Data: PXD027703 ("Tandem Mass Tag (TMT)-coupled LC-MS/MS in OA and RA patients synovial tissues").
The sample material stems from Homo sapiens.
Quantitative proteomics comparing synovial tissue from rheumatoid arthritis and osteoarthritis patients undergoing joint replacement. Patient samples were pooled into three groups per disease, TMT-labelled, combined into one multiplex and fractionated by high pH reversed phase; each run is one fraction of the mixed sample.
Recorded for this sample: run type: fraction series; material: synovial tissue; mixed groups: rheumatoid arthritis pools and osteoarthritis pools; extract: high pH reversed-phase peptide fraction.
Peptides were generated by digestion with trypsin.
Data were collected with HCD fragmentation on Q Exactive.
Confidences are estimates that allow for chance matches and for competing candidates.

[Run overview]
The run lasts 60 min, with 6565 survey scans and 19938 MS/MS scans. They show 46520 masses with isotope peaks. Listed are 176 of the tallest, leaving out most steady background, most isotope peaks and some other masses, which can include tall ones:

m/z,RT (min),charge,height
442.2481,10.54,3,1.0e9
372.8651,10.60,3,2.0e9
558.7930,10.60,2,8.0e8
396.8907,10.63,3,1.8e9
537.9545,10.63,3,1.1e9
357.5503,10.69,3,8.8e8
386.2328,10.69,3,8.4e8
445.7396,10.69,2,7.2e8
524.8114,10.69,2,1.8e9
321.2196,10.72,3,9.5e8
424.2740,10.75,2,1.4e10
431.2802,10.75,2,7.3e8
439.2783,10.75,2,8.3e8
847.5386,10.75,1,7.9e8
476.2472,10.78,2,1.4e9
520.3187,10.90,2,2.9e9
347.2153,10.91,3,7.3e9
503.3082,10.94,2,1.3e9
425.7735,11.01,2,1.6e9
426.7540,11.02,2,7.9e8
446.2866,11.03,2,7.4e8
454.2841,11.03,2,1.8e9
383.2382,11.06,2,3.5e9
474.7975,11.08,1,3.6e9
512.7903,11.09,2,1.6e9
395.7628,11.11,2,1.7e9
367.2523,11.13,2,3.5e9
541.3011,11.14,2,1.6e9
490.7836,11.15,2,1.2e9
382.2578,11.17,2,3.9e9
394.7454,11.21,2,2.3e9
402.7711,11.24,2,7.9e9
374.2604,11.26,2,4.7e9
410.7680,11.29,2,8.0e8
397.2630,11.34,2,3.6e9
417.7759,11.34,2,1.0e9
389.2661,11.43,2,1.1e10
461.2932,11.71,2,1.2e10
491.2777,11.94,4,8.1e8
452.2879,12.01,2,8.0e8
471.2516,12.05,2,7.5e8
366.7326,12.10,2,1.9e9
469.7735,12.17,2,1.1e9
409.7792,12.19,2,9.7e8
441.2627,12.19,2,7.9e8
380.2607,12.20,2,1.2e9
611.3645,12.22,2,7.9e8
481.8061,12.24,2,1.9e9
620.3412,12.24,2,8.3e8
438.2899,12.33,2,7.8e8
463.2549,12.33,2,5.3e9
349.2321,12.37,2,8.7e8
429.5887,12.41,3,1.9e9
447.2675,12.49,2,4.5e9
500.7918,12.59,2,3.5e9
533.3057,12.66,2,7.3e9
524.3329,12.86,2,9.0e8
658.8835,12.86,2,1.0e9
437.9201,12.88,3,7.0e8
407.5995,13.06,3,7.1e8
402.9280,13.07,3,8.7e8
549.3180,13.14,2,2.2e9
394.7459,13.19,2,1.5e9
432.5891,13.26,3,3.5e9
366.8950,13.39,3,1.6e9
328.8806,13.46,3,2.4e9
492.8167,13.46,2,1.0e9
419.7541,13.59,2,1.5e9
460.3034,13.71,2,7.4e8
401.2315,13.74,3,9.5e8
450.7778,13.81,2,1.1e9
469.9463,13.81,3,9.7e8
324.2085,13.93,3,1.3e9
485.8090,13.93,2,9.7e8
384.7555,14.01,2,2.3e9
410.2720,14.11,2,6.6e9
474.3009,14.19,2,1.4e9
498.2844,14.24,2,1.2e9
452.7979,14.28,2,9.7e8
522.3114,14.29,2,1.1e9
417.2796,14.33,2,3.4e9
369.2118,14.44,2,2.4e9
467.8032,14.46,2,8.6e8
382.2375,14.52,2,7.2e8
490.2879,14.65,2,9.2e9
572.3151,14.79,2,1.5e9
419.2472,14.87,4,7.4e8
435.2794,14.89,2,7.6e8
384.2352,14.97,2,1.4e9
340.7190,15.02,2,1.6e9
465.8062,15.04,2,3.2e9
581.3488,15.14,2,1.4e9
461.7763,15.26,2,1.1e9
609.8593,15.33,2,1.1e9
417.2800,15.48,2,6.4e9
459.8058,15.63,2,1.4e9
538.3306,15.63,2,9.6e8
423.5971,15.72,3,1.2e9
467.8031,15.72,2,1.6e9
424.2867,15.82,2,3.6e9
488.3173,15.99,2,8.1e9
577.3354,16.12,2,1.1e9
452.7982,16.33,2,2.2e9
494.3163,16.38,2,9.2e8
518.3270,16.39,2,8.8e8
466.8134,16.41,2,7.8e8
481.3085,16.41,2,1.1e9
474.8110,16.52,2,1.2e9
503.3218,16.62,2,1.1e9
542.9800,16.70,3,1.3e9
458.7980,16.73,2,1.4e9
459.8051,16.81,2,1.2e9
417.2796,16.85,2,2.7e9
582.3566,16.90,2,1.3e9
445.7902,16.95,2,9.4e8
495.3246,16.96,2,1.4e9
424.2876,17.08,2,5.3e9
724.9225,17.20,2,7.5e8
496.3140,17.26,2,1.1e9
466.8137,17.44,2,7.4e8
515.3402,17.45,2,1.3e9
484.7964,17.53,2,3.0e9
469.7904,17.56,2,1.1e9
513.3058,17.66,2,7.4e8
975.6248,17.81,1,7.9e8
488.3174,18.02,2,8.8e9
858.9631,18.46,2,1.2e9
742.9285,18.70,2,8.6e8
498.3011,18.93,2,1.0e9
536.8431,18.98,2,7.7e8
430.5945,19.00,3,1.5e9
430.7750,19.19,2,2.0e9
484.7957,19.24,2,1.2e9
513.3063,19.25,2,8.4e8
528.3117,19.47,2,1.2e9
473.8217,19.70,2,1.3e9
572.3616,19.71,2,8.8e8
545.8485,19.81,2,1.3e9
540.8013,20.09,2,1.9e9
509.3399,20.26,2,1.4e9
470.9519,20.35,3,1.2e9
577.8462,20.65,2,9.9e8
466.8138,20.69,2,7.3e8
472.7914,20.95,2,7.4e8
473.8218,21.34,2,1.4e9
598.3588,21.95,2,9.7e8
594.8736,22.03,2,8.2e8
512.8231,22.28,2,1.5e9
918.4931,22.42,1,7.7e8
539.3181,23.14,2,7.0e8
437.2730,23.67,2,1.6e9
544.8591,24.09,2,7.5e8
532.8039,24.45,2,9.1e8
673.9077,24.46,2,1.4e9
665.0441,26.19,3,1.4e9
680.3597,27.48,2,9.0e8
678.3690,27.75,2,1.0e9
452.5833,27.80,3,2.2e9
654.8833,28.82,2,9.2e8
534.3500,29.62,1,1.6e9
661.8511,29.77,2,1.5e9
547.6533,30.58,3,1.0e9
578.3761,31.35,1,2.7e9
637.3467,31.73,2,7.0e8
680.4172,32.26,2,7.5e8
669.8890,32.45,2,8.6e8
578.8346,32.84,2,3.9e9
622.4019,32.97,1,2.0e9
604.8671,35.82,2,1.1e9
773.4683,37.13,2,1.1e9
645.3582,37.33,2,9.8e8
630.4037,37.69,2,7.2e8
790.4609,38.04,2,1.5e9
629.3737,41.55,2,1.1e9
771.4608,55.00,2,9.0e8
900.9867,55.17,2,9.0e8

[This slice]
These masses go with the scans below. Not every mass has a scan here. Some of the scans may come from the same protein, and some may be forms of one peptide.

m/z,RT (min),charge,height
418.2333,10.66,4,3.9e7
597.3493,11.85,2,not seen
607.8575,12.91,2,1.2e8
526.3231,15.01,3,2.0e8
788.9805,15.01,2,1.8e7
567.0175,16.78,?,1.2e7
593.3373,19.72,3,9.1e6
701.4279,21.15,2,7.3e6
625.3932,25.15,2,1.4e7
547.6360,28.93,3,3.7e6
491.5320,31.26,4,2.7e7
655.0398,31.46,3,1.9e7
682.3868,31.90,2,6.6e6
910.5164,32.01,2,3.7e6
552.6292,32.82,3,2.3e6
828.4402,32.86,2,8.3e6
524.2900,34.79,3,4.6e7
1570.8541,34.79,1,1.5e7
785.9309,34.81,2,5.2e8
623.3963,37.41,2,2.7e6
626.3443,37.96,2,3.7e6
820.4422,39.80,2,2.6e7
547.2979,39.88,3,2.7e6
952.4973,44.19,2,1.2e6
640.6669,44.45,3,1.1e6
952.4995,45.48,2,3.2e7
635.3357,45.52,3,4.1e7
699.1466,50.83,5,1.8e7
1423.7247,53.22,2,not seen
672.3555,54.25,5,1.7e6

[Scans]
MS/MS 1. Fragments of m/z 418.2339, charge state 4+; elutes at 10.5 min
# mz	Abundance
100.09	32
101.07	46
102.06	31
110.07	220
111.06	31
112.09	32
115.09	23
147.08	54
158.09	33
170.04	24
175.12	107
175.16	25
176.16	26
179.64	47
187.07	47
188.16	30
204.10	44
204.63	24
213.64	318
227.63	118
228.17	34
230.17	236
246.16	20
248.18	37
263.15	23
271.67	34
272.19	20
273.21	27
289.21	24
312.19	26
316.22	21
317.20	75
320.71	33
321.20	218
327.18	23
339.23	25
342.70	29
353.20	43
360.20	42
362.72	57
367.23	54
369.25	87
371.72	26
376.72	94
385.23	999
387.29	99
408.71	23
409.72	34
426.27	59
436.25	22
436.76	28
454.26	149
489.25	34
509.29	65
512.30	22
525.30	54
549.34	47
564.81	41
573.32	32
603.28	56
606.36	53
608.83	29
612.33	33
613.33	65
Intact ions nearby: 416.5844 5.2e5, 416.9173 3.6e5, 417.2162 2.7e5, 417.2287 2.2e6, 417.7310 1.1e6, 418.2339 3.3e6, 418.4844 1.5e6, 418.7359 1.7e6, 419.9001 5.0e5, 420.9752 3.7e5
Labelled peaks: no assignments
Proposed peptides: unidentified

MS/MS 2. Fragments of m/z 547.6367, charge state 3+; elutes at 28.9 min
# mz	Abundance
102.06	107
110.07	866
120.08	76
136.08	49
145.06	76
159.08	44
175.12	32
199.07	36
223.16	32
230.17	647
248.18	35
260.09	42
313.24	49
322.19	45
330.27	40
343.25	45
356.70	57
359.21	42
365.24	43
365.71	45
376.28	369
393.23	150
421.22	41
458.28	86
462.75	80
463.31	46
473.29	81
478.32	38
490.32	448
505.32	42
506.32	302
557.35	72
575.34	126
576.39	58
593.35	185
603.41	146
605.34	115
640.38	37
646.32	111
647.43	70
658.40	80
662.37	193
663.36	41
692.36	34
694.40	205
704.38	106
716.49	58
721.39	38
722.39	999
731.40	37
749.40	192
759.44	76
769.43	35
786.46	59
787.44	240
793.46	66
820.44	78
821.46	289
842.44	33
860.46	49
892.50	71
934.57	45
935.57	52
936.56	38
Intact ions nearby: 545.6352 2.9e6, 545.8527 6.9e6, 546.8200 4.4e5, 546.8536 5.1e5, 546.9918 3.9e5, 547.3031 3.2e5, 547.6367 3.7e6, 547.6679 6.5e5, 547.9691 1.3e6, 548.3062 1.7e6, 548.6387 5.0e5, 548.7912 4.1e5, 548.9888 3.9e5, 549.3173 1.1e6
Labelled peaks: 376.28 is y1 +K[+229.1629], 490.32 is y2 +N, 605.34 is y3 +D, 662.37 is y4 +G, 749.40 is y5 +S, 820.44 is y6 +A, 393.23 is b1 +[+229.1629]-Y, 506.32 is b2 +L, 593.35 is b3 +S, 722.39 is b4 +E, 821.46 is b5 +V, 892.50 is b6 +A, 473.29 is y2-NH3, 731.40 is y5-H2O, 575.34 is b3-H2O, 704.38 is b4-H2O, 365.24 is a1, 478.32 is a2, 694.40 is a4, 793.46 is a5, 145.06 is int SG, 159.08 is int AS, 260.09 is int SGD, 102.06 is imm. E, 136.08 is imm. Y, 230.17 is tag ion
Proposed peptides:
* [+229.1629]-YLSEVASGDNK[+229.1629] 99%
Source protein: 14-3-3 protein beta/alpha (YWHAB, P31946)

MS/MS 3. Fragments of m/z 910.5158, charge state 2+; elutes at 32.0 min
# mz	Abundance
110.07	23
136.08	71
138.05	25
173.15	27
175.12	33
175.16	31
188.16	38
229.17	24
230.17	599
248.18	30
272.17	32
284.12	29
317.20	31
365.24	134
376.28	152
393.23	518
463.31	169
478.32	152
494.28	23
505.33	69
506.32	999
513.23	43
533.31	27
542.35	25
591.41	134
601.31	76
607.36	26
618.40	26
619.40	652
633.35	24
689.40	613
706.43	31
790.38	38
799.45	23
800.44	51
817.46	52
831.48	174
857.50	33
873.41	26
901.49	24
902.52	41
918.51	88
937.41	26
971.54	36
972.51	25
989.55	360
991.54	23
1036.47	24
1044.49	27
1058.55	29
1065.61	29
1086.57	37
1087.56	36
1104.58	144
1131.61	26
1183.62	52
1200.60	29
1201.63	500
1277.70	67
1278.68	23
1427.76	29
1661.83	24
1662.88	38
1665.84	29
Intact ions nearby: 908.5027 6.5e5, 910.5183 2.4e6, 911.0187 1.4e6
Labelled peaks: 376.28 is y1 +K[+229.1629], 463.31 is y2 +S, 689.40 is y4 +PE, 817.46 is y5 +Q, 918.51 is y6 +T, 989.55 is y7 +A, 1104.58 is y8 +N[+0.9840], 1201.63 is y9 +P, 601.31 is y9++, 393.23 is b1 +[+229.1629]-Y, 506.32 is b2 +L, 619.40 is b3 +I, 831.48 is b5 +PN[+0.9840], 902.52 is b6 +A, 799.45 is y5-H2O, 800.44 is y5-NH3, 971.54 is y7-H2O, 1086.57 is y8-H2O, 1183.62 is y9-H2O, 365.24 is a1, 478.32 is a2, 591.41 is a3, 284.12 is int PN[+0.9840]A, 513.23 is int PN[+0.9840]ATQ, 136.08 is imm. Y, 230.17 is tag ion
Proposed peptides:
* [+229.1629]-YLIPN[+0.9840]ATQPESK[+229.1629] 99%
Source protein: 14-3-3 protein beta/alpha (YWHAB, P31946)

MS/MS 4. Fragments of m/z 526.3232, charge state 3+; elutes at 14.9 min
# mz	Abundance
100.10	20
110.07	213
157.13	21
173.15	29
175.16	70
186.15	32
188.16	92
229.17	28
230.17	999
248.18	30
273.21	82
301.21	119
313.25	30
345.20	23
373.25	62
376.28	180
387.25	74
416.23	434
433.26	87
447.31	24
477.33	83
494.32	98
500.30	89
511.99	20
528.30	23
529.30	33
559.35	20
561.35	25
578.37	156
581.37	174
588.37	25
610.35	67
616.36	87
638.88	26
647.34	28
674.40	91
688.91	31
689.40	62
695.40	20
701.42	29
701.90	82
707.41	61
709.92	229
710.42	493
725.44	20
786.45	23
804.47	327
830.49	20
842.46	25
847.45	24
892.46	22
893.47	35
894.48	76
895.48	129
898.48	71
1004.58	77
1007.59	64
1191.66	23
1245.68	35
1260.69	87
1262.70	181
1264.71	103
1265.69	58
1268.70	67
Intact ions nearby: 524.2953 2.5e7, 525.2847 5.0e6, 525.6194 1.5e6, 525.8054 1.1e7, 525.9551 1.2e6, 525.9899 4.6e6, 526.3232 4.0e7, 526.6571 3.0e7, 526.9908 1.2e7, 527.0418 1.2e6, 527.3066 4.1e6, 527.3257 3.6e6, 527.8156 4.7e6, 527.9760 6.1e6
Labelled peaks: 376.28 is y1 +K[+229.1629], 477.33 is y2 +T, 578.37 is y3 +T, 707.41 is y4 +E, 804.47 is y5 +P, 581.37 is y6++ +K[+229.1629], 638.88 is y7++ +D, 301.21 is b1 +[+229.1629]-A, 416.23 is b2 +D, 387.25 is b3++ +K[+229.1629], 500.30 is b5++ +PE, 561.35 is y3-NH3, 689.40 is y4-H2O, 786.45 is y5-H2O, 273.21 is a1, 230.17 is tag ion
Proposed peptides:
* [+229.1629]-ADK[+229.1629]PETTK[+229.1629] 99%
Source protein: Alpha-1-acid glycoprotein 1 (ORM1, P02763) (or a close relative)

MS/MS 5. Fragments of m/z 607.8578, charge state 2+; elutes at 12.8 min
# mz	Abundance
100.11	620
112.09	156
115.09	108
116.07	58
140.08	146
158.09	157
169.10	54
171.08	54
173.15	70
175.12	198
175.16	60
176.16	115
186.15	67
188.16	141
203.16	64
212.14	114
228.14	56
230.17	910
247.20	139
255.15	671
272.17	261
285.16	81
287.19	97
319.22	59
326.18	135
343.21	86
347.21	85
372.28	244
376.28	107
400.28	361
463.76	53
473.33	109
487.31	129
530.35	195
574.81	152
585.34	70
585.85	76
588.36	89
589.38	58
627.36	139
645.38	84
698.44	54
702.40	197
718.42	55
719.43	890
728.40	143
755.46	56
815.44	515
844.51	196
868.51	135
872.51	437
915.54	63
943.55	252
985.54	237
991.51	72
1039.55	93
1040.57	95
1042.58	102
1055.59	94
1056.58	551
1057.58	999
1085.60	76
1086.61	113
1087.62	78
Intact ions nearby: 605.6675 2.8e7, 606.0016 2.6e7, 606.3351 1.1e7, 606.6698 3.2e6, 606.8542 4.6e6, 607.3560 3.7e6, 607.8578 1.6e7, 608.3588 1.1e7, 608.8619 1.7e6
Labelled peaks: 175.12 is y1 +R, 272.17 is y2 +P, 343.21 is y3 +A, 815.44 is y7, 400.28 is b2 +[+229.1629]-AV, 872.51 is b6, 943.55 is b7 +A, 1040.57 is b8 +P, 158.09 is y1-NH3, 255.15 is y2-NH3, 326.18 is y3-NH3, 463.76 is b7-NH3++, 372.28 is a2, 844.51 is a6, 915.54 is a7, 112.09 is imm. R-NH3, 230.17 is tag ion
Proposed peptides:
* [+229.1629]-AVC[+57.0215]VGRAPR 85%
* something unlisted 15%
Source protein: Profilin-3 (PFN3, P60673)

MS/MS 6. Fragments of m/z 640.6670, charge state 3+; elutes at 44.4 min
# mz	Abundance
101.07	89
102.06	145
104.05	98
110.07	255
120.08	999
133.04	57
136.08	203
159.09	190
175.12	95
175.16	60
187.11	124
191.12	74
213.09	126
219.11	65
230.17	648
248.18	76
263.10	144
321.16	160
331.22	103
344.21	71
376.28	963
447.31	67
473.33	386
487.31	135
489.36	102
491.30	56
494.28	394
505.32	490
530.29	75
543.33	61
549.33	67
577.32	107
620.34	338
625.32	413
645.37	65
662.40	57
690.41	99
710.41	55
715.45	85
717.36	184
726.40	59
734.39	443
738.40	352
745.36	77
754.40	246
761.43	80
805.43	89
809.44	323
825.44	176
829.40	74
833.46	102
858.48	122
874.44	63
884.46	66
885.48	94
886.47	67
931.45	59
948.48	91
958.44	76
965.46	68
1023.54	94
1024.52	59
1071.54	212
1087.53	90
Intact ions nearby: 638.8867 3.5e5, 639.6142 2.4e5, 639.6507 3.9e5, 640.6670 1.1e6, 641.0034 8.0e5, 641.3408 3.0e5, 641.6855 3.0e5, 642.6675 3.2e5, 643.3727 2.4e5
Labelled peaks: 376.28 is y1 +K[+229.1629], 505.32 is y2 +E, 620.34 is y3 +D, 734.39 is y4 +N, 833.46 is y5 +V, 948.48 is y6 +D, 331.22 is b1 +[+229.1629]-T, 494.28 is b2 +Y, 754.40 is b4 +M[+15.9949]L, 825.44 is b5 +A, 1087.53 is b7 +FD, 487.31 is y2-H2O, 717.36 is y4-NH3, 931.45 is y6-NH3, 577.32 is b3-CH4SO, 690.41 is b4-CH4SO, 726.40 is a4, 191.12 is int AF-CO, 219.11 is int AF, 263.10 is int FD, 102.06 is imm. E, 104.05 is imm. M, 120.08 is imm. F, 136.08 is imm. Y, 230.17 is tag ion
Proposed peptides:
* [+229.1629]-TYM[+15.9949]LAFDVNDEK[+229.1629] 99%
Source protein: Alpha-1-acid glycoprotein 1 (ORM1, P02763)

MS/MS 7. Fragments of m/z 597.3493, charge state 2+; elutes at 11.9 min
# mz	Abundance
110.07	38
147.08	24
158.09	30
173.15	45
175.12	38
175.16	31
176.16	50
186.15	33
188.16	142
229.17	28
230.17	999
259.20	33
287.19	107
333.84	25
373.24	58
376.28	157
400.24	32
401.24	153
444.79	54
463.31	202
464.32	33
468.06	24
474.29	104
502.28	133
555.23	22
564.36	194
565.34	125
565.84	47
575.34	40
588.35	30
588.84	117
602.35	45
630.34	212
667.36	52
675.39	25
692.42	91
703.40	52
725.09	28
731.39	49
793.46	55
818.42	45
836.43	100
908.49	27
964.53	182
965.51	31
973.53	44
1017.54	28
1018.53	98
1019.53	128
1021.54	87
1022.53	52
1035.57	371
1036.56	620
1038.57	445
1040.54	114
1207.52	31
Labelled peaks: 376.28 is y1 +K[+229.1629], 463.31 is y2 +S, 564.36 is y3 +T, 692.42 is y4 +Q, 793.46 is y5 +T, 287.19 is b1 +[+229.1629]-G, 401.24 is b2 +N, 502.28 is b3 +T, 630.34 is b4 +Q, 731.39 is b5 +T, 818.42 is b6 +S, 675.39 is y4-NH3, 259.20 is a1, 373.24 is a2, 474.29 is a3, 602.35 is a4, 703.40 is a5, 588.35 is precursor-H2O++, 588.84 is precursor-NH3++, 230.17 is tag ion
Proposed peptides:
* [+229.1629]-GNTQTSK[+229.1629] 99%
Source protein: Rab3 GTPase-activating protein non-catalytic subunit (RAB3GAP2, Q9H2M9)

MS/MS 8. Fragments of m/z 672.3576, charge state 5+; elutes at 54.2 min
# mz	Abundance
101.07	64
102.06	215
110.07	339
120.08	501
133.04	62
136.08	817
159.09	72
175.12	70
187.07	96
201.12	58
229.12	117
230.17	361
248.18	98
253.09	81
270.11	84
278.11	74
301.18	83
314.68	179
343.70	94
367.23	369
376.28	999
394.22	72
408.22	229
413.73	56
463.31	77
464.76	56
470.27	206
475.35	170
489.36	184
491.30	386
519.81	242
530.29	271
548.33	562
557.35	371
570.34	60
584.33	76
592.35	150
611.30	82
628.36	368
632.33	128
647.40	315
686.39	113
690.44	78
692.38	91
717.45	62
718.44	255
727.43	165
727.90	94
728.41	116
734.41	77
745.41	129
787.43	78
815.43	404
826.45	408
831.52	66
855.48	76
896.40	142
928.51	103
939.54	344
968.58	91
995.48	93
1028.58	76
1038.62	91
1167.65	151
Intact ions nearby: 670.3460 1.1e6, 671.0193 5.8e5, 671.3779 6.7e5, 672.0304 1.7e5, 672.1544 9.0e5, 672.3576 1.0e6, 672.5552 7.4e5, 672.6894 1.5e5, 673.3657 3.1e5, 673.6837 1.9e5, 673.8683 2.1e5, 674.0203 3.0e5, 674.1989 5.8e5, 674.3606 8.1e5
Labelled peaks: 376.28 is y1 +K[+229.1629], 491.30 is y2 +D, 628.36 is y3 +H, 314.68 is y3++, 727.43 is y4 +V, 968.58 is y6 +LQ, 734.41 is y11++, 367.23 is b1 +[+229.1629]-H, 530.29 is b2 +Y, 686.39 is b4 +VG, 343.70 is b4++, 815.43 is b5 +E, 408.22 is b5++, 928.51 is b6 +L, 464.76 is b6++, 787.43 is a5, 187.07 is int GE, 253.09 is int DH, 278.11 is int YN, 101.07 is imm. Q, 102.06 is imm. E, 110.07 is imm. H, 136.08 is imm. Y, 230.17 is tag ion
Proposed peptides:
* [+229.1629]-HYVGELYNYGVDHLGEEAILQVHDK[+229.1629] at M+1 95%
Source protein: Rab3 GTPase-activating protein non-catalytic subunit (RAB3GAP2, Q9H2M9)

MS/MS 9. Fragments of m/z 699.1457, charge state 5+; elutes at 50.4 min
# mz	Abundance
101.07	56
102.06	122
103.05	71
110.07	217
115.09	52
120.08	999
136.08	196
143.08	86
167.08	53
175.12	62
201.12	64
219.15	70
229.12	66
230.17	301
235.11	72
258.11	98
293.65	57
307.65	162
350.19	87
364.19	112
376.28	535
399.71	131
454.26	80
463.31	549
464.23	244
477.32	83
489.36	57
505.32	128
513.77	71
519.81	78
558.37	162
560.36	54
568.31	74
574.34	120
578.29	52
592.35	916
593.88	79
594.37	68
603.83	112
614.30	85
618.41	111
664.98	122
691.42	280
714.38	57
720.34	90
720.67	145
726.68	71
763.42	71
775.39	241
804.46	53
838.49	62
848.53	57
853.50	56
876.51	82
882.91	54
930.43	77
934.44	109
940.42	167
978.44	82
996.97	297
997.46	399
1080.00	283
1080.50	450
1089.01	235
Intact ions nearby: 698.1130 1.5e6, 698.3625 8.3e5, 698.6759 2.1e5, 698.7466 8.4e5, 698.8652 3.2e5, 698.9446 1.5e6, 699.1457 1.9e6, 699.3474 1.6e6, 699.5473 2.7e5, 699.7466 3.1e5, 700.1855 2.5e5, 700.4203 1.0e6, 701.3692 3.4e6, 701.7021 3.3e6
Labelled peaks: no assignments
Proposed peptides: not identified

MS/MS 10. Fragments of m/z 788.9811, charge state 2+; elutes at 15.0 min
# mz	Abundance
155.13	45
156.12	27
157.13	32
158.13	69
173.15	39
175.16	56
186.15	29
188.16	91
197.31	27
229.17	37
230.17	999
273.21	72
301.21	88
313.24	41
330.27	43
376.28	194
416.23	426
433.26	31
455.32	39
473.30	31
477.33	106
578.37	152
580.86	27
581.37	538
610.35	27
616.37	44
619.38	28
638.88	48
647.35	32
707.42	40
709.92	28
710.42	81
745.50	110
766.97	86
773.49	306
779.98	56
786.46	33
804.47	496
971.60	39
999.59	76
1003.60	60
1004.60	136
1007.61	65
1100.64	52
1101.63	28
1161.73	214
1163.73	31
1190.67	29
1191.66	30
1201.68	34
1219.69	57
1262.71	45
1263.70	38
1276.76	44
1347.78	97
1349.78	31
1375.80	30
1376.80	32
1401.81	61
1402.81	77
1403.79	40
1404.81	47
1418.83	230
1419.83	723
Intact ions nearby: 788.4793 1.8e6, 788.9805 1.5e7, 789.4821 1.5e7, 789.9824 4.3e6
The same neutral mass as scan 4, in a different charge state and at about the same time. The peaks in common include scan 4's b2, y1, y2, y3, y4, y5, y6++ and y7++.
Labelled peaks: 376.28 is y1 +K[+229.1629], 477.33 is y2 +T, 578.37 is y3 +T, 707.42 is y4 +E, 804.47 is y5 +P, 1161.73 is y6 +K[+229.1629], 581.37 is y6++, 1276.76 is y7 +D, 638.88 is y7++, 301.21 is b1 +[+229.1629]-A, 416.23 is b2 +D, 773.49 is b3 +K[+229.1629], 999.59 is b5 +PE, 1100.64 is b6 +T, 1201.68 is b7 +T, 786.46 is y5-H2O, 273.21 is a1, 745.50 is a3, 971.60 is a5, 779.98 is precursor-H2O++, 455.32 is int K[+229.1629]P, 473.30 is int DK[+229.1629], 230.17 is tag ion
Proposed peptides:
* [+229.1629]-ADK[+229.1629]PETTK[+229.1629] 99%
Source protein: Alpha-1-acid glycoprotein 1 (ORM1, P02763) (or a close relative)

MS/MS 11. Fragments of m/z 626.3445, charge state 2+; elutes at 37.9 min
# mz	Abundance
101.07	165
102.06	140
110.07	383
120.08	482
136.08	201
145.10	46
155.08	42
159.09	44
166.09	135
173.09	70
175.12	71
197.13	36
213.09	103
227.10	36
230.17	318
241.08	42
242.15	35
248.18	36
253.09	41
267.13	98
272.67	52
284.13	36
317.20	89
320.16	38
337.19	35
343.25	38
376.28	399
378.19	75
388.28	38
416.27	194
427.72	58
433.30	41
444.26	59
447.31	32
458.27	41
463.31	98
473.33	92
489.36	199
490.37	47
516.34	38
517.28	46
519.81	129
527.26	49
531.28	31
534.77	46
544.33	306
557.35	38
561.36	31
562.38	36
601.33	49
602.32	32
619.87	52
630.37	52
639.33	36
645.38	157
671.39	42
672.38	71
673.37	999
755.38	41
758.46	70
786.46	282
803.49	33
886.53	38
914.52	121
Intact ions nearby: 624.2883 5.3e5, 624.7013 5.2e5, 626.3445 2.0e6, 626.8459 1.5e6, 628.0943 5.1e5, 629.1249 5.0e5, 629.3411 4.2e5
Labelled peaks: 166.09 is y1 +F, 267.13 is y2 +T, 317.20 is b1 +[+229.1629]-S, 416.27 is b2 +V, 544.33 is b3 +Q, 673.37 is b4 +E, 786.46 is b5 +I, 914.52 is b6 +Q, 320.16 is y3-H2O, 388.28 is a2, 516.34 is a3, 645.38 is a4, 758.46 is a5, 886.53 is a6, 145.10 is int AT-CO, 155.08 is int AT-H2O, 173.09 is int AT, 242.15 is int IQ, 101.07 is imm. Q, 102.06 is imm. E, 120.08 is imm. F, 230.17 is tag ion
Proposed peptides:
* [+229.1629]-SVQEIQATF 99%
Source protein: Alpha-1-acid glycoprotein 1 (ORM1, P02763) (or a close relative)

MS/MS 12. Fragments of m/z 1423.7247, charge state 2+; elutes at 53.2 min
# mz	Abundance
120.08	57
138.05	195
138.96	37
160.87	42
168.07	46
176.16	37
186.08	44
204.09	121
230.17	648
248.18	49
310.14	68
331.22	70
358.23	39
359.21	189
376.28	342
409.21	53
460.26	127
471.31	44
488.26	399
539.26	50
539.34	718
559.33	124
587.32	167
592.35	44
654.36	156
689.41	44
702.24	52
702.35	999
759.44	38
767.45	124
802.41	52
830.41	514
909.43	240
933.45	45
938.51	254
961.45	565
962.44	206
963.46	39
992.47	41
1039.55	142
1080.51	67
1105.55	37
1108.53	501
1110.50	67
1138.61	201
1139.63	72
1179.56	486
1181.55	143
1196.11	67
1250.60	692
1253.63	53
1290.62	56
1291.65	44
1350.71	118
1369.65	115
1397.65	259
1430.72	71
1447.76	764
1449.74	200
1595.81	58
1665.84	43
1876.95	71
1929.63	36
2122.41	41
Labelled peaks: 376.28 is y1 +K[+229.1629], 539.34 is y2 +Y, 654.36 is y3 +D, 767.45 is y4 +L, 938.51 is y6 +GN, 1039.55 is y7 +T, 1138.61 is y8 +V, 1350.71 is y10 +PD, 1447.76 is y11 +P, 359.21 is b1 +[+229.1629]-E, 488.26 is b2 +E, 587.32 is b3 +V, 702.35 is b4 +D, 830.41 is b5 +Q, 961.45 is b6 +M, 1108.53 is b7 +F, 1179.56 is b8 +A, 1250.60 is b9 +A, 1397.65 is b10 +F, 1430.72 is y11-NH3, 331.22 is a1, 460.26 is a2, 559.33 is a3, 310.14 is int PPD, 409.21 is int PPDV, 120.08 is imm. F, 230.17 is tag ion
Proposed peptides:
* [+229.1629]-EEVDQMFAAFPPDVTGNLDYK[+229.1629] at M+2 99%
Source protein: Myosin regulatory light chain 2, ventricular/cardiac muscle isoform (MYL2, P10916)

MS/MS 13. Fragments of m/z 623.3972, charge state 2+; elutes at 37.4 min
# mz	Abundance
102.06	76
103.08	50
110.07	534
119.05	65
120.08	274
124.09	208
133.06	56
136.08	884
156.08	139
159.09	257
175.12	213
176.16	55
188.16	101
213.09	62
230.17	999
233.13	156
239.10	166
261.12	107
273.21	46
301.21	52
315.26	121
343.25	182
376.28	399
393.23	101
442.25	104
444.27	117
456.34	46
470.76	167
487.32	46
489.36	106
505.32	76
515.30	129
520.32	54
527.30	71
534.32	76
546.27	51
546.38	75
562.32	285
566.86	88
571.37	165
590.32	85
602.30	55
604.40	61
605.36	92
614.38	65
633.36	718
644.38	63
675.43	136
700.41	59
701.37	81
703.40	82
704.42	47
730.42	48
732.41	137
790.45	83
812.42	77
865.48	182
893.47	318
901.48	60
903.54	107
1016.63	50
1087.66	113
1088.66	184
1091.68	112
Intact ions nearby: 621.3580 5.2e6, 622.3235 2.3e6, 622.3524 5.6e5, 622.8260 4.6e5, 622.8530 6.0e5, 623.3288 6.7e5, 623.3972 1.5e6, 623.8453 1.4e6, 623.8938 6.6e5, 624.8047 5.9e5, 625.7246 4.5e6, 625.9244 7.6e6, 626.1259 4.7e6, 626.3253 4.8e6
Labelled peaks: 376.28 is y1 +K[+229.1629], 489.36 is y2 +L, 546.38 is y3 +G, 675.43 is y4 +E, 790.45 is y5 +D, 903.54 is y6 +I, 343.25 is b1 +[+229.1629]-I, 456.34 is b2 +I, 571.37 is b3 +D, 700.41 is b4 +E, 315.26 is a1, 102.06 is imm. E, 230.17 is tag ion
Proposed peptides:
* [+229.1629]-IIDEGLK[+229.1629] 99%
Source protein: Histidine protein methyltransferase 1 homolog (METTL18, O95568)

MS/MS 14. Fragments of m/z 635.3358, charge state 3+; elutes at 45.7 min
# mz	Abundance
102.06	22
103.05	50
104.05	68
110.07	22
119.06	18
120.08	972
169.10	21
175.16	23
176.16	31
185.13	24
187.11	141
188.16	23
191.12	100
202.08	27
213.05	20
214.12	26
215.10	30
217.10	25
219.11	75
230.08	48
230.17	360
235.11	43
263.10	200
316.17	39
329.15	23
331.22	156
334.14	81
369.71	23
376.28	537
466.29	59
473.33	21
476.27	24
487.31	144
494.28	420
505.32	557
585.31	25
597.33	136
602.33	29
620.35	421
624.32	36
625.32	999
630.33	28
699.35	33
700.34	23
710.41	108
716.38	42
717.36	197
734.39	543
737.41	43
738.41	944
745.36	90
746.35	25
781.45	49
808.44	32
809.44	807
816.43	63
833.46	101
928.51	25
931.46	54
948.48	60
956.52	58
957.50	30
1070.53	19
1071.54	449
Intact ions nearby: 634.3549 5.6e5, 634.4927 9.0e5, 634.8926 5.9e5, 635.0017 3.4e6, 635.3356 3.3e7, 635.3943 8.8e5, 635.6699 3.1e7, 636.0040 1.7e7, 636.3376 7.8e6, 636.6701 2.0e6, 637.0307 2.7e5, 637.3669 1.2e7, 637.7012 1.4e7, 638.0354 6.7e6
Against scan 6, this peptide measures about 15.99 Da lighter. Shared peaks include that scan's b1, b2, y1, y2, y3, y4, y5 and y6. Moved by the same mass: scan 6's b4 to 738.41, b5 to 809.44, b7 to 1071.54.
Labelled peaks: 376.28 is y1 +K[+229.1629], 505.32 is y2 +E, 620.35 is y3 +D, 734.39 is y4 +N, 833.46 is y5 +V, 948.48 is y6 +D, 331.22 is b1 +[+229.1629]-T, 494.28 is b2 +Y, 625.32 is b3 +M, 738.41 is b4 +L, 809.44 is b5 +A, 956.52 is b6 +F, 1071.54 is b7 +D, 487.31 is y2-H2O, 602.33 is y3-H2O, 716.38 is y4-H2O, 717.36 is y4-NH3, 816.43 is y5-NH3, 931.46 is y6-NH3, 476.27 is b2-H2O, 466.29 is a2, 597.33 is a3, 710.41 is a4, 781.45 is a5, 928.51 is a6, 185.13 is int LA, 187.11 is int DV-CO, 191.12 is int AF-CO, 202.08 is int ND-CO, 214.12 is int VN, 215.10 is int DV, 219.11 is int AF, 230.08 is int ND, 235.11 is int FD-CO, 263.10 is int FD, 316.17 is int MLA, 329.15 is int DVN, 334.14 is int AFD, 102.06 is imm. E, 104.05 is imm. M, 120.08 is imm. F, 230.17 is tag ion
Proposed peptides:
* [+229.1629]-TYMLAFDVNDEK[+229.1629] 99%
Source protein: Alpha-1-acid glycoprotein 1 (ORM1, P02763)

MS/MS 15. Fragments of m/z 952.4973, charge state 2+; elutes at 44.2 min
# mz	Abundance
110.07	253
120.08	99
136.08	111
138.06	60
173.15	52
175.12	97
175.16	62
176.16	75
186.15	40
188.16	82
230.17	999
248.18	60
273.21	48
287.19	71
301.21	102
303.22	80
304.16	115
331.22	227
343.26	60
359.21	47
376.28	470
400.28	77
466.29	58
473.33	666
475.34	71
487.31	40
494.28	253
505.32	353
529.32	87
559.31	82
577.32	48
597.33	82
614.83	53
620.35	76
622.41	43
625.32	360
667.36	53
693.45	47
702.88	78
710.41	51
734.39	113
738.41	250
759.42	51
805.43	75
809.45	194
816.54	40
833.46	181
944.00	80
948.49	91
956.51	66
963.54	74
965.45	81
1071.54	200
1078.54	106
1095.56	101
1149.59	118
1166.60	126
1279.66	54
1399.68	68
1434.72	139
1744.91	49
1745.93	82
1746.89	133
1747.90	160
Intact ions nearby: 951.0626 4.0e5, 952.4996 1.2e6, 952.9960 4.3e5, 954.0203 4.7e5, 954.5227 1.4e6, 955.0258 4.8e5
The same neutral mass as scan 14, at another charge. The peaks in common include scan 14's b6, b7, y1, y2, y3, y4, y5 and y6.
Labelled peaks: 376.28 is y1 +K[+229.1629], 505.32 is y2 +E, 620.35 is y3 +D, 734.39 is y4 +N, 833.46 is y5 +V, 948.49 is y6 +D, 1095.56 is y7 +F, 1166.60 is y8 +A, 1279.66 is y9 +L, 331.22 is b1 +[+229.1629]-T, 494.28 is b2 +Y, 625.32 is b3 +M, 738.41 is b4 +L, 809.45 is b5 +A, 956.51 is b6 +F, 1071.54 is b7 +D, 1399.68 is b10 +VND, 487.31 is y2-H2O, 303.22 is a1, 466.29 is a2, 597.33 is a3, 710.41 is a4, 944.00 is precursor-NH3++, 120.08 is imm. F, 136.08 is imm. Y, 230.17 is tag ion
Proposed peptides:
* [+229.1629]-TYMLAFDVNDEK[+229.1629] 99%
Source protein: Alpha-1-acid glycoprotein 1 (ORM1, P02763)

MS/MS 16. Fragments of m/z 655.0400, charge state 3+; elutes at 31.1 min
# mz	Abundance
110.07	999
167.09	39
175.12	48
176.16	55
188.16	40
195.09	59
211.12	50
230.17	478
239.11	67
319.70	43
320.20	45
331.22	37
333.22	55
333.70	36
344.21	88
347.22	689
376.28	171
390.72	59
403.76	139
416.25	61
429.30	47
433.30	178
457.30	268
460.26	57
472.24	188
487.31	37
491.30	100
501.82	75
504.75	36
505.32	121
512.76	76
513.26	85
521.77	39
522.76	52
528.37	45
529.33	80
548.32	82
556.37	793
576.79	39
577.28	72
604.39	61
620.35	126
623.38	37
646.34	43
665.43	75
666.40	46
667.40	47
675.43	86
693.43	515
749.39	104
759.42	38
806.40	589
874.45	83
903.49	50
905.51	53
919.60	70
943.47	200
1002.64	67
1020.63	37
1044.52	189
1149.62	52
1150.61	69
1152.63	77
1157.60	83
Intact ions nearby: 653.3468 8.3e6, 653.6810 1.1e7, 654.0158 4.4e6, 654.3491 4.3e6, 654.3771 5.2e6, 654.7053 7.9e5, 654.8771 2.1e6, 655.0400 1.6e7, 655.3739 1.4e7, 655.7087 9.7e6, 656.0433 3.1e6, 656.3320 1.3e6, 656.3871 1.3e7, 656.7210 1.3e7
Labelled peaks: 491.30 is y2 +K[+229.1629]D, 620.35 is y3 +E, 749.39 is y4 +E, 943.47 is y6 +HG, 472.24 is y6++, 1044.52 is y7 +T, 522.76 is y7++, 1157.60 is y8 +I, 344.21 is b1 +[+229.1629]-N, 457.30 is b2 +L, 556.37 is b3 +V, 693.43 is b4 +H, 347.22 is b4++, 403.76 is b5++ +I, 919.60 is b6 +I, 1020.63 is b7 +T, 1002.64 is b7-H2O, 501.82 is b7-H2O++, 429.30 is a2, 528.37 is a3, 665.43 is a4, 167.09 is int HG-CO, 195.09 is int HG, 211.12 is int TH-CO, 239.11 is int TH, 487.31 is int EK[+229.1629], 110.07 is imm. H, 230.17 is tag ion
Proposed peptides:
* [+229.1629]-NLVHIITHGEEK[+229.1629]D 99%
Source protein: Myosin regulatory light chain 2, ventricular/cardiac muscle isoform (MYL2, P10916)

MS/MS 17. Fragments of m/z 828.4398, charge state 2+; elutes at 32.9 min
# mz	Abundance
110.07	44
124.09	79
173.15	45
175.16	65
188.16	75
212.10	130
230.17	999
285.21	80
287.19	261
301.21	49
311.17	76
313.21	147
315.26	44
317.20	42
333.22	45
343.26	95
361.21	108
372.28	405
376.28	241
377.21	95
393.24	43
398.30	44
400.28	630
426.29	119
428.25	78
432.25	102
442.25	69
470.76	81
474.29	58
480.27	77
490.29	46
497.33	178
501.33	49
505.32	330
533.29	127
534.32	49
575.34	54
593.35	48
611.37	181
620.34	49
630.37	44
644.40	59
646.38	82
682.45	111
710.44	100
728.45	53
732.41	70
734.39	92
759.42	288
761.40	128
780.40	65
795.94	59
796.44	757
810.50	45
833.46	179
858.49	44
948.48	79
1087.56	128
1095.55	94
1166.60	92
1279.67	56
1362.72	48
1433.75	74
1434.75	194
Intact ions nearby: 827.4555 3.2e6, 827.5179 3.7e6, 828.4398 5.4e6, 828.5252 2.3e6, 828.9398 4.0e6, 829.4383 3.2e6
Compared with scan 6, the neutral mass is about 264.11 Da lighter. The peaks in common include scan 6's y1, y2, y3, y4, y5 and y6. Moved by the same mass: scan 6's b4 to 490.29 (b2 here).
Labelled peaks: 376.28 is y1 +K[+229.1629], 505.32 is y2 +E, 620.34 is y3 +D, 734.39 is y4 +N, 833.46 is y5 +V, 948.48 is y6 +D, 1095.55 is y7 +F, 1166.60 is y8 +A, 1279.67 is y9 +L, 377.21 is b1 +[+229.1629]-M[+15.9949], 490.29 is b2 +L, 426.29 is b2-CH4SO, 497.33 is b3-CH4SO, 644.40 is b4-CH4SO, 759.42 is b5-CH4SO, 858.49 is b6-CH4SO, 1087.56 is b8-CH4SO, 796.44 is precursor-CH4SO++, 230.17 is tag ion
Proposed peptides:
* [+229.1629]-M[+15.9949]LAFDVNDEK[+229.1629] 99%
Source protein: Alpha-1-acid glycoprotein 1 (ORM1, P02763)

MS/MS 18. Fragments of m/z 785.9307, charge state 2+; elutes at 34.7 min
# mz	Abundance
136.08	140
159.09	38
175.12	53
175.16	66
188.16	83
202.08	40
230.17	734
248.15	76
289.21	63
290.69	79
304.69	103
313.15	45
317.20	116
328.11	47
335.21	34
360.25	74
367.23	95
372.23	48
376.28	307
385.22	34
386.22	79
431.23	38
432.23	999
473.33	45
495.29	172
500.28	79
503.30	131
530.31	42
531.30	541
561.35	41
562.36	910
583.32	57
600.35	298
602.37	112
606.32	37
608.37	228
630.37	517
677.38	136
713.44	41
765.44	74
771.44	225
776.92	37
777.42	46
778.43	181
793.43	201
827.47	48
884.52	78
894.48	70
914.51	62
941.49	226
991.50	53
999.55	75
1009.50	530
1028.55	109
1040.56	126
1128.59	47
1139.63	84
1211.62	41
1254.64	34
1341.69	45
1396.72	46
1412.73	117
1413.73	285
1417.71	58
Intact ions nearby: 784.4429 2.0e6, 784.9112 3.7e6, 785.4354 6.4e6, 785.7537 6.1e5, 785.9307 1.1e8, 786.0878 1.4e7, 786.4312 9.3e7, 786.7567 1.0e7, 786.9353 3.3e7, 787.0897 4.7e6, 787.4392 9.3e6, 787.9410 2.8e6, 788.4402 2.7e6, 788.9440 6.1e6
Labelled peaks: 376.28 is y1 +K[+229.1629], 562.36 is y2 +W, 677.38 is y3 +D, 778.43 is y4 +T, 941.49 is y5 +Y, 1040.56 is y6 +V, 1139.63 is y7 +V, 317.20 is b1 +[+229.1629]-S, 432.23 is b2 +D, 531.30 is b3 +V, 630.37 is b4 +V, 793.43 is b5 +Y, 894.48 is b6 +T, 1009.50 is b7 +D, 991.50 is b7-H2O, 289.21 is a1, 503.30 is a3, 602.37 is a4, 765.44 is a5, 776.92 is precursor-H2O++, 777.42 is precursor-NH3++, 136.08 is imm. Y, 159.09 is imm. W, 230.17 is tag ion
Proposed peptides:
* [+229.1629]-SDVVYTDWK[+229.1629] 99%
Source protein: Alpha-1-acid glycoprotein 1 (ORM1, P02763)

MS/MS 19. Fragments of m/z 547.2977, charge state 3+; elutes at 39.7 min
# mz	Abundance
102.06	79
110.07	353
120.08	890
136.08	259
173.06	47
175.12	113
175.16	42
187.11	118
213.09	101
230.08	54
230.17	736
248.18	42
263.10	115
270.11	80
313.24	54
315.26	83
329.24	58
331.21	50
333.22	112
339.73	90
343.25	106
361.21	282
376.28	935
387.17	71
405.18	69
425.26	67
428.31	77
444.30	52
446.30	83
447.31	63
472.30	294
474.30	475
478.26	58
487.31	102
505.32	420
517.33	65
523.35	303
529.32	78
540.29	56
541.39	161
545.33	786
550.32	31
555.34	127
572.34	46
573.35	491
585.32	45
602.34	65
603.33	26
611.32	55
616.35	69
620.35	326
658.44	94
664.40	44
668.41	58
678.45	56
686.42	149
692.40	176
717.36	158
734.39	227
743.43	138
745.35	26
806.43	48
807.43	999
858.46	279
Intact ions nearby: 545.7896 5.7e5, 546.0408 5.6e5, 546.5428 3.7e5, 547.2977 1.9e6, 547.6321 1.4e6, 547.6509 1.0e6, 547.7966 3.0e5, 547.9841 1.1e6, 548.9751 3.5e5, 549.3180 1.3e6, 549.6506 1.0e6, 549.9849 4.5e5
Against scan 17, this peptide measures about 15.99 Da lighter. Recurring here: that scan's y1, y2, y3 and y4. Shifted by that mass: scan 17's b1 to 361.21, b2 to 474.30.
Labelled peaks: 376.28 is y1 +K[+229.1629], 505.32 is y2 +E, 620.35 is y3 +D, 734.39 is y4 +N, 361.21 is b1 +[+229.1629]-M, 474.30 is b2 +L, 545.33 is b3 +A, 692.40 is b4 +F, 807.43 is b5 +D, 487.31 is y2-H2O, 602.34 is y3-H2O, 603.33 is y3-NH3, 717.36 is y4-NH3, 333.22 is a1, 446.30 is a2, 517.33 is a3, 664.40 is a4, 230.08 is int ND, 263.10 is int FD, 102.06 is imm. E, 120.08 is imm. F, 230.17 is tag ion
Proposed peptides:
* [+229.1629]-MLAFDVNDEK[+229.1629] 99%
Source protein: Alpha-1-acid glycoprotein 1 (ORM1, P02763)

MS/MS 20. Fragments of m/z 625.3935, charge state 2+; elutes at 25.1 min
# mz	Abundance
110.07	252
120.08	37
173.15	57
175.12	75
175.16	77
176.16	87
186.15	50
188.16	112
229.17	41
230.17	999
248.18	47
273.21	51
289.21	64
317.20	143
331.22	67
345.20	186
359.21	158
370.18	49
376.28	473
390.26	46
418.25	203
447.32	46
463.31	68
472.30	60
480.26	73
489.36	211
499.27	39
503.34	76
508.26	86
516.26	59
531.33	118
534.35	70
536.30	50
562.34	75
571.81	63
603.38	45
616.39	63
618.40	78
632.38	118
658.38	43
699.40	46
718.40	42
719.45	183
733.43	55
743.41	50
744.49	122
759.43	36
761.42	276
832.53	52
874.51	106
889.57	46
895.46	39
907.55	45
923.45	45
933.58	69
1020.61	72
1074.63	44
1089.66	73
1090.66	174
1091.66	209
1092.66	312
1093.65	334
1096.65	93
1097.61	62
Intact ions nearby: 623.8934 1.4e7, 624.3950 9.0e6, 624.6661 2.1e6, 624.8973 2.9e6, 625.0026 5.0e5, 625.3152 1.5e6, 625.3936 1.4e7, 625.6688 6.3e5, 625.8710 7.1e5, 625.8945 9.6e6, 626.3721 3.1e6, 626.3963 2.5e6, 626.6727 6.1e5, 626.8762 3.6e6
Labelled peaks: 376.28 is y1 +K[+229.1629], 489.36 is y2 +I, 618.40 is y3 +E, 719.45 is y4 +T, 832.53 is y5 +I, 933.58 is y6 +T, 317.20 is b1 +[+229.1629]-S, 418.25 is b2 +T, 531.33 is b3 +I, 632.38 is b4 +T, 761.42 is b5 +E, 874.51 is b6 +I, 743.41 is b5-H2O, 289.21 is a1, 390.26 is a2, 503.34 is a3, 733.43 is a5, 616.39 is precursor-H2O++, 230.17 is tag ion
Proposed peptides:
* [+229.1629]-STITEIK[+229.1629] 95%
Source protein: Golgi apparatus protein 1 (GLG1, Q92896) (or a close relative)

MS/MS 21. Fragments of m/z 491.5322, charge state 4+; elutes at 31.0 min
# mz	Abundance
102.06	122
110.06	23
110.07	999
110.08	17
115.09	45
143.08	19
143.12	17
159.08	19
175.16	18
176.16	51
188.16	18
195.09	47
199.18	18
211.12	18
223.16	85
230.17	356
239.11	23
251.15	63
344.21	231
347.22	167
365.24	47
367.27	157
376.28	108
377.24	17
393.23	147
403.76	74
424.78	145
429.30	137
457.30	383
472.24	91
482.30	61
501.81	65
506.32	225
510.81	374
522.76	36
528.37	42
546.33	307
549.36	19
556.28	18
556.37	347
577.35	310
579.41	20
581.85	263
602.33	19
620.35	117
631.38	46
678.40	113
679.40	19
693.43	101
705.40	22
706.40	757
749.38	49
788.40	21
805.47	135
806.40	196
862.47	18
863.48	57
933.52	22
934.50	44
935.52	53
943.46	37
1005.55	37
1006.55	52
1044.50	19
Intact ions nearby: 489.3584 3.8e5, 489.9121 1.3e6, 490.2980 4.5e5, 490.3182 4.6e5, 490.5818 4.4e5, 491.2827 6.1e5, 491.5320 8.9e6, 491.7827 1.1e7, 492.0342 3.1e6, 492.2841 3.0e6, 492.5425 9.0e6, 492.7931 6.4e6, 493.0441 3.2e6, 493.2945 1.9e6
Same neutral mass as scan 16, in a different charge state and at about the same time. Recurring here: that scan's b4++, b5++, y3, y4, y6, y6++, y7 and y7++.
Labelled peaks: 620.35 is y3 +EK[+229.1629]D, 749.38 is y4 +E, 806.40 is y5 +G, 943.46 is y6 +H, 472.24 is y6++, 1044.50 is y7 +T, 522.76 is y7++, 344.21 is b1 +[+229.1629]-N, 457.30 is b2 +L, 556.37 is b3 +V, 693.43 is b4 +H, 347.22 is b4++, 403.76 is b5++ +I, 602.33 is y3-H2O, 788.40 is y5-H2O, 501.81 is b7-H2O++, 429.30 is a2, 528.37 is a3, 195.09 is int HG, 211.12 is int TH-CO, 223.16 is int HI-CO, 239.11 is int TH, 251.15 is int HI, 102.06 is imm. E, 110.07 is imm. H, 230.17 is tag ion
Proposed peptides:
* [+229.1629]-NLVHIITHGEEK[+229.1629]D 99%
Source protein: Myosin regulatory light chain 2, ventricular/cardiac muscle isoform (MYL2, P10916)

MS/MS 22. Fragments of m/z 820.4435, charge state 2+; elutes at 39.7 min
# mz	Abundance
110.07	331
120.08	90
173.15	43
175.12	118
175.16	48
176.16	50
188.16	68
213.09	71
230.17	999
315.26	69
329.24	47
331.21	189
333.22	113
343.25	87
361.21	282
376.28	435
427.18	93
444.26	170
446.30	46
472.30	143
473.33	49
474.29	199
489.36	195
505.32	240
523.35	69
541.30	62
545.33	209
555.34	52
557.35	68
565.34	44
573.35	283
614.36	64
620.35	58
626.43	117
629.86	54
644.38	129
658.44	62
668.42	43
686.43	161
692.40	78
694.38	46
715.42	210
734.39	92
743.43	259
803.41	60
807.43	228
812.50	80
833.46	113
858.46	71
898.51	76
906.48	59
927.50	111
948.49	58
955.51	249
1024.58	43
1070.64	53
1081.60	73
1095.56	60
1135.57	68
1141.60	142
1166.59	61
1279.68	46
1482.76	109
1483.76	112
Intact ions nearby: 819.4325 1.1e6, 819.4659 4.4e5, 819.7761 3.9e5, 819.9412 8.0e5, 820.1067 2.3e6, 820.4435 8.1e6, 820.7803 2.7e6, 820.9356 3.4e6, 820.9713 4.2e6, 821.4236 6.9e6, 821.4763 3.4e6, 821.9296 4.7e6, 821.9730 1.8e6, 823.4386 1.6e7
Same neutral mass as scan 19, in a different charge state and at about the same time. The peaks in common include scan 19's b2, b3, b4, b5, y1, y2, y3 and y4.
Labelled peaks: 376.28 is y1 +K[+229.1629], 505.32 is y2 +E, 620.35 is y3 +D, 734.39 is y4 +N, 833.46 is y5 +V, 948.49 is y6 +D, 1095.56 is y7 +F, 1166.59 is y8 +A, 1279.68 is y9 +L, 361.21 is b1 +[+229.1629]-M, 474.29 is b2 +L, 545.33 is b3 +A, 692.40 is b4 +F, 807.43 is b5 +D, 1135.57 is b8 +VND, 333.22 is a1, 446.30 is a2, 120.08 is imm. F, 230.17 is tag ion
Proposed peptides:
* [+229.1629]-MLAFDVNDEK[+229.1629] 99%
Source protein: Alpha-1-acid glycoprotein 1 (ORM1, P02763)

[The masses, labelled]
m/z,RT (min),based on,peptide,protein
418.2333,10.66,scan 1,no label,-
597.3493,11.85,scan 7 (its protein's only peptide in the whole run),[+229.1629]-GNTQTSK[+229.1629],RAB3GAP2 (rests on one peptide)
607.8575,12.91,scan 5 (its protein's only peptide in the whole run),[+229.1629]-AVC[+57.0215]VGRAPR,PFN3 (rests on one peptide)
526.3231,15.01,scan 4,[+229.1629]-ADK[+229.1629]PETTK[+229.1629],ORM1 (or a close relative)
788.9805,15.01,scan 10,[+229.1629]-ADK[+229.1629]PETTK[+229.1629],ORM1 (or a close relative)
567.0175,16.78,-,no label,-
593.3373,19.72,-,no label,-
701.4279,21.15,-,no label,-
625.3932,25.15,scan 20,[+229.1629]-STITEIK[+229.1629],GLG1 (or a close relative)
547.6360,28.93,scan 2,[+229.1629]-YLSEVASGDNK[+229.1629],YWHAB
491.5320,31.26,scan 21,[+229.1629]-NLVHIITHGEEK[+229.1629]D,MYL2
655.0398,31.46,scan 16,[+229.1629]-NLVHIITHGEEK[+229.1629]D,MYL2
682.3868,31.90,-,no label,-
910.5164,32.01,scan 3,[+229.1629]-YLIPN[+0.9840]ATQPESK[+229.1629],YWHAB
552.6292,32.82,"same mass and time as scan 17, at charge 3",[+229.1629]-M[+15.9949]LAFDVNDEK[+229.1629],ORM1
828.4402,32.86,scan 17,[+229.1629]-M[+15.9949]LAFDVNDEK[+229.1629],ORM1
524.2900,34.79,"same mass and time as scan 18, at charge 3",[+229.1629]-SDVVYTDWK[+229.1629],ORM1
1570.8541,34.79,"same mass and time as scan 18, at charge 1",[+229.1629]-SDVVYTDWK[+229.1629],ORM1
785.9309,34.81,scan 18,[+229.1629]-SDVVYTDWK[+229.1629],ORM1
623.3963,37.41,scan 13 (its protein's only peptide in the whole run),[+229.1629]-IIDEGLK[+229.1629],METTL18 (rests on one peptide)
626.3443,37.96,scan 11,[+229.1629]-SVQEIQATF,ORM1 (or a close relative)
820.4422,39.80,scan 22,[+229.1629]-MLAFDVNDEK[+229.1629],ORM1
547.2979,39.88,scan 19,[+229.1629]-MLAFDVNDEK[+229.1629],ORM1
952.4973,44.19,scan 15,[+229.1629]-TYMLAFDVNDEK[+229.1629],ORM1
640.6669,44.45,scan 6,[+229.1629]-TYM[+15.9949]LAFDVNDEK[+229.1629],ORM1
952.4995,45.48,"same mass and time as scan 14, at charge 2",[+229.1629]-TYMLAFDVNDEK[+229.1629],ORM1
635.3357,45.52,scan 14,[+229.1629]-TYMLAFDVNDEK[+229.1629],ORM1
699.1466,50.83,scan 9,no label,-
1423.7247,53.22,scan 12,[+229.1629]-EEVDQMFAAFPPDVTGNLDYK[+229.1629] at M+2,MYL2
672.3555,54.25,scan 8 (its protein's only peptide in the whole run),[+229.1629]-HYVGELYNYGVDHLGEEAILQVHDK[+229.1629] at M+1,RAB3GAP2 (rests on one peptide)

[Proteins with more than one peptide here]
- Scans 2 and 3: 2 peptides of 14-3-3 protein beta/alpha (YWHAB, P31946). These scans cover residues 106-117 and 130-140 of its 246 residues.
- Scans 4, 6, 10, 11, 14, 15, 17, 18, 19 and 22: 5 peptides of Alpha-1-acid glycoprotein 1 (ORM1, P02763). These scans cover residues 58-66, 127-138, 146-153 and 171-179 of its 201 residues. 2 of the peptides could also come from a close relative.
- Scans 7 and 8: 2 peptides of Rab3 GTPase-activating protein non-catalytic subunit (RAB3GAP2, Q9H2M9). These scans cover residues 907-913 and 1273-1297 of its 1393 residues.
- Scans 12, 16 and 21: 2 peptides of Myosin regulatory light chain 2, ventricular/cardiac muscle isoform (MYL2, P10916). These scans cover residues 133-166 of its 166 residues.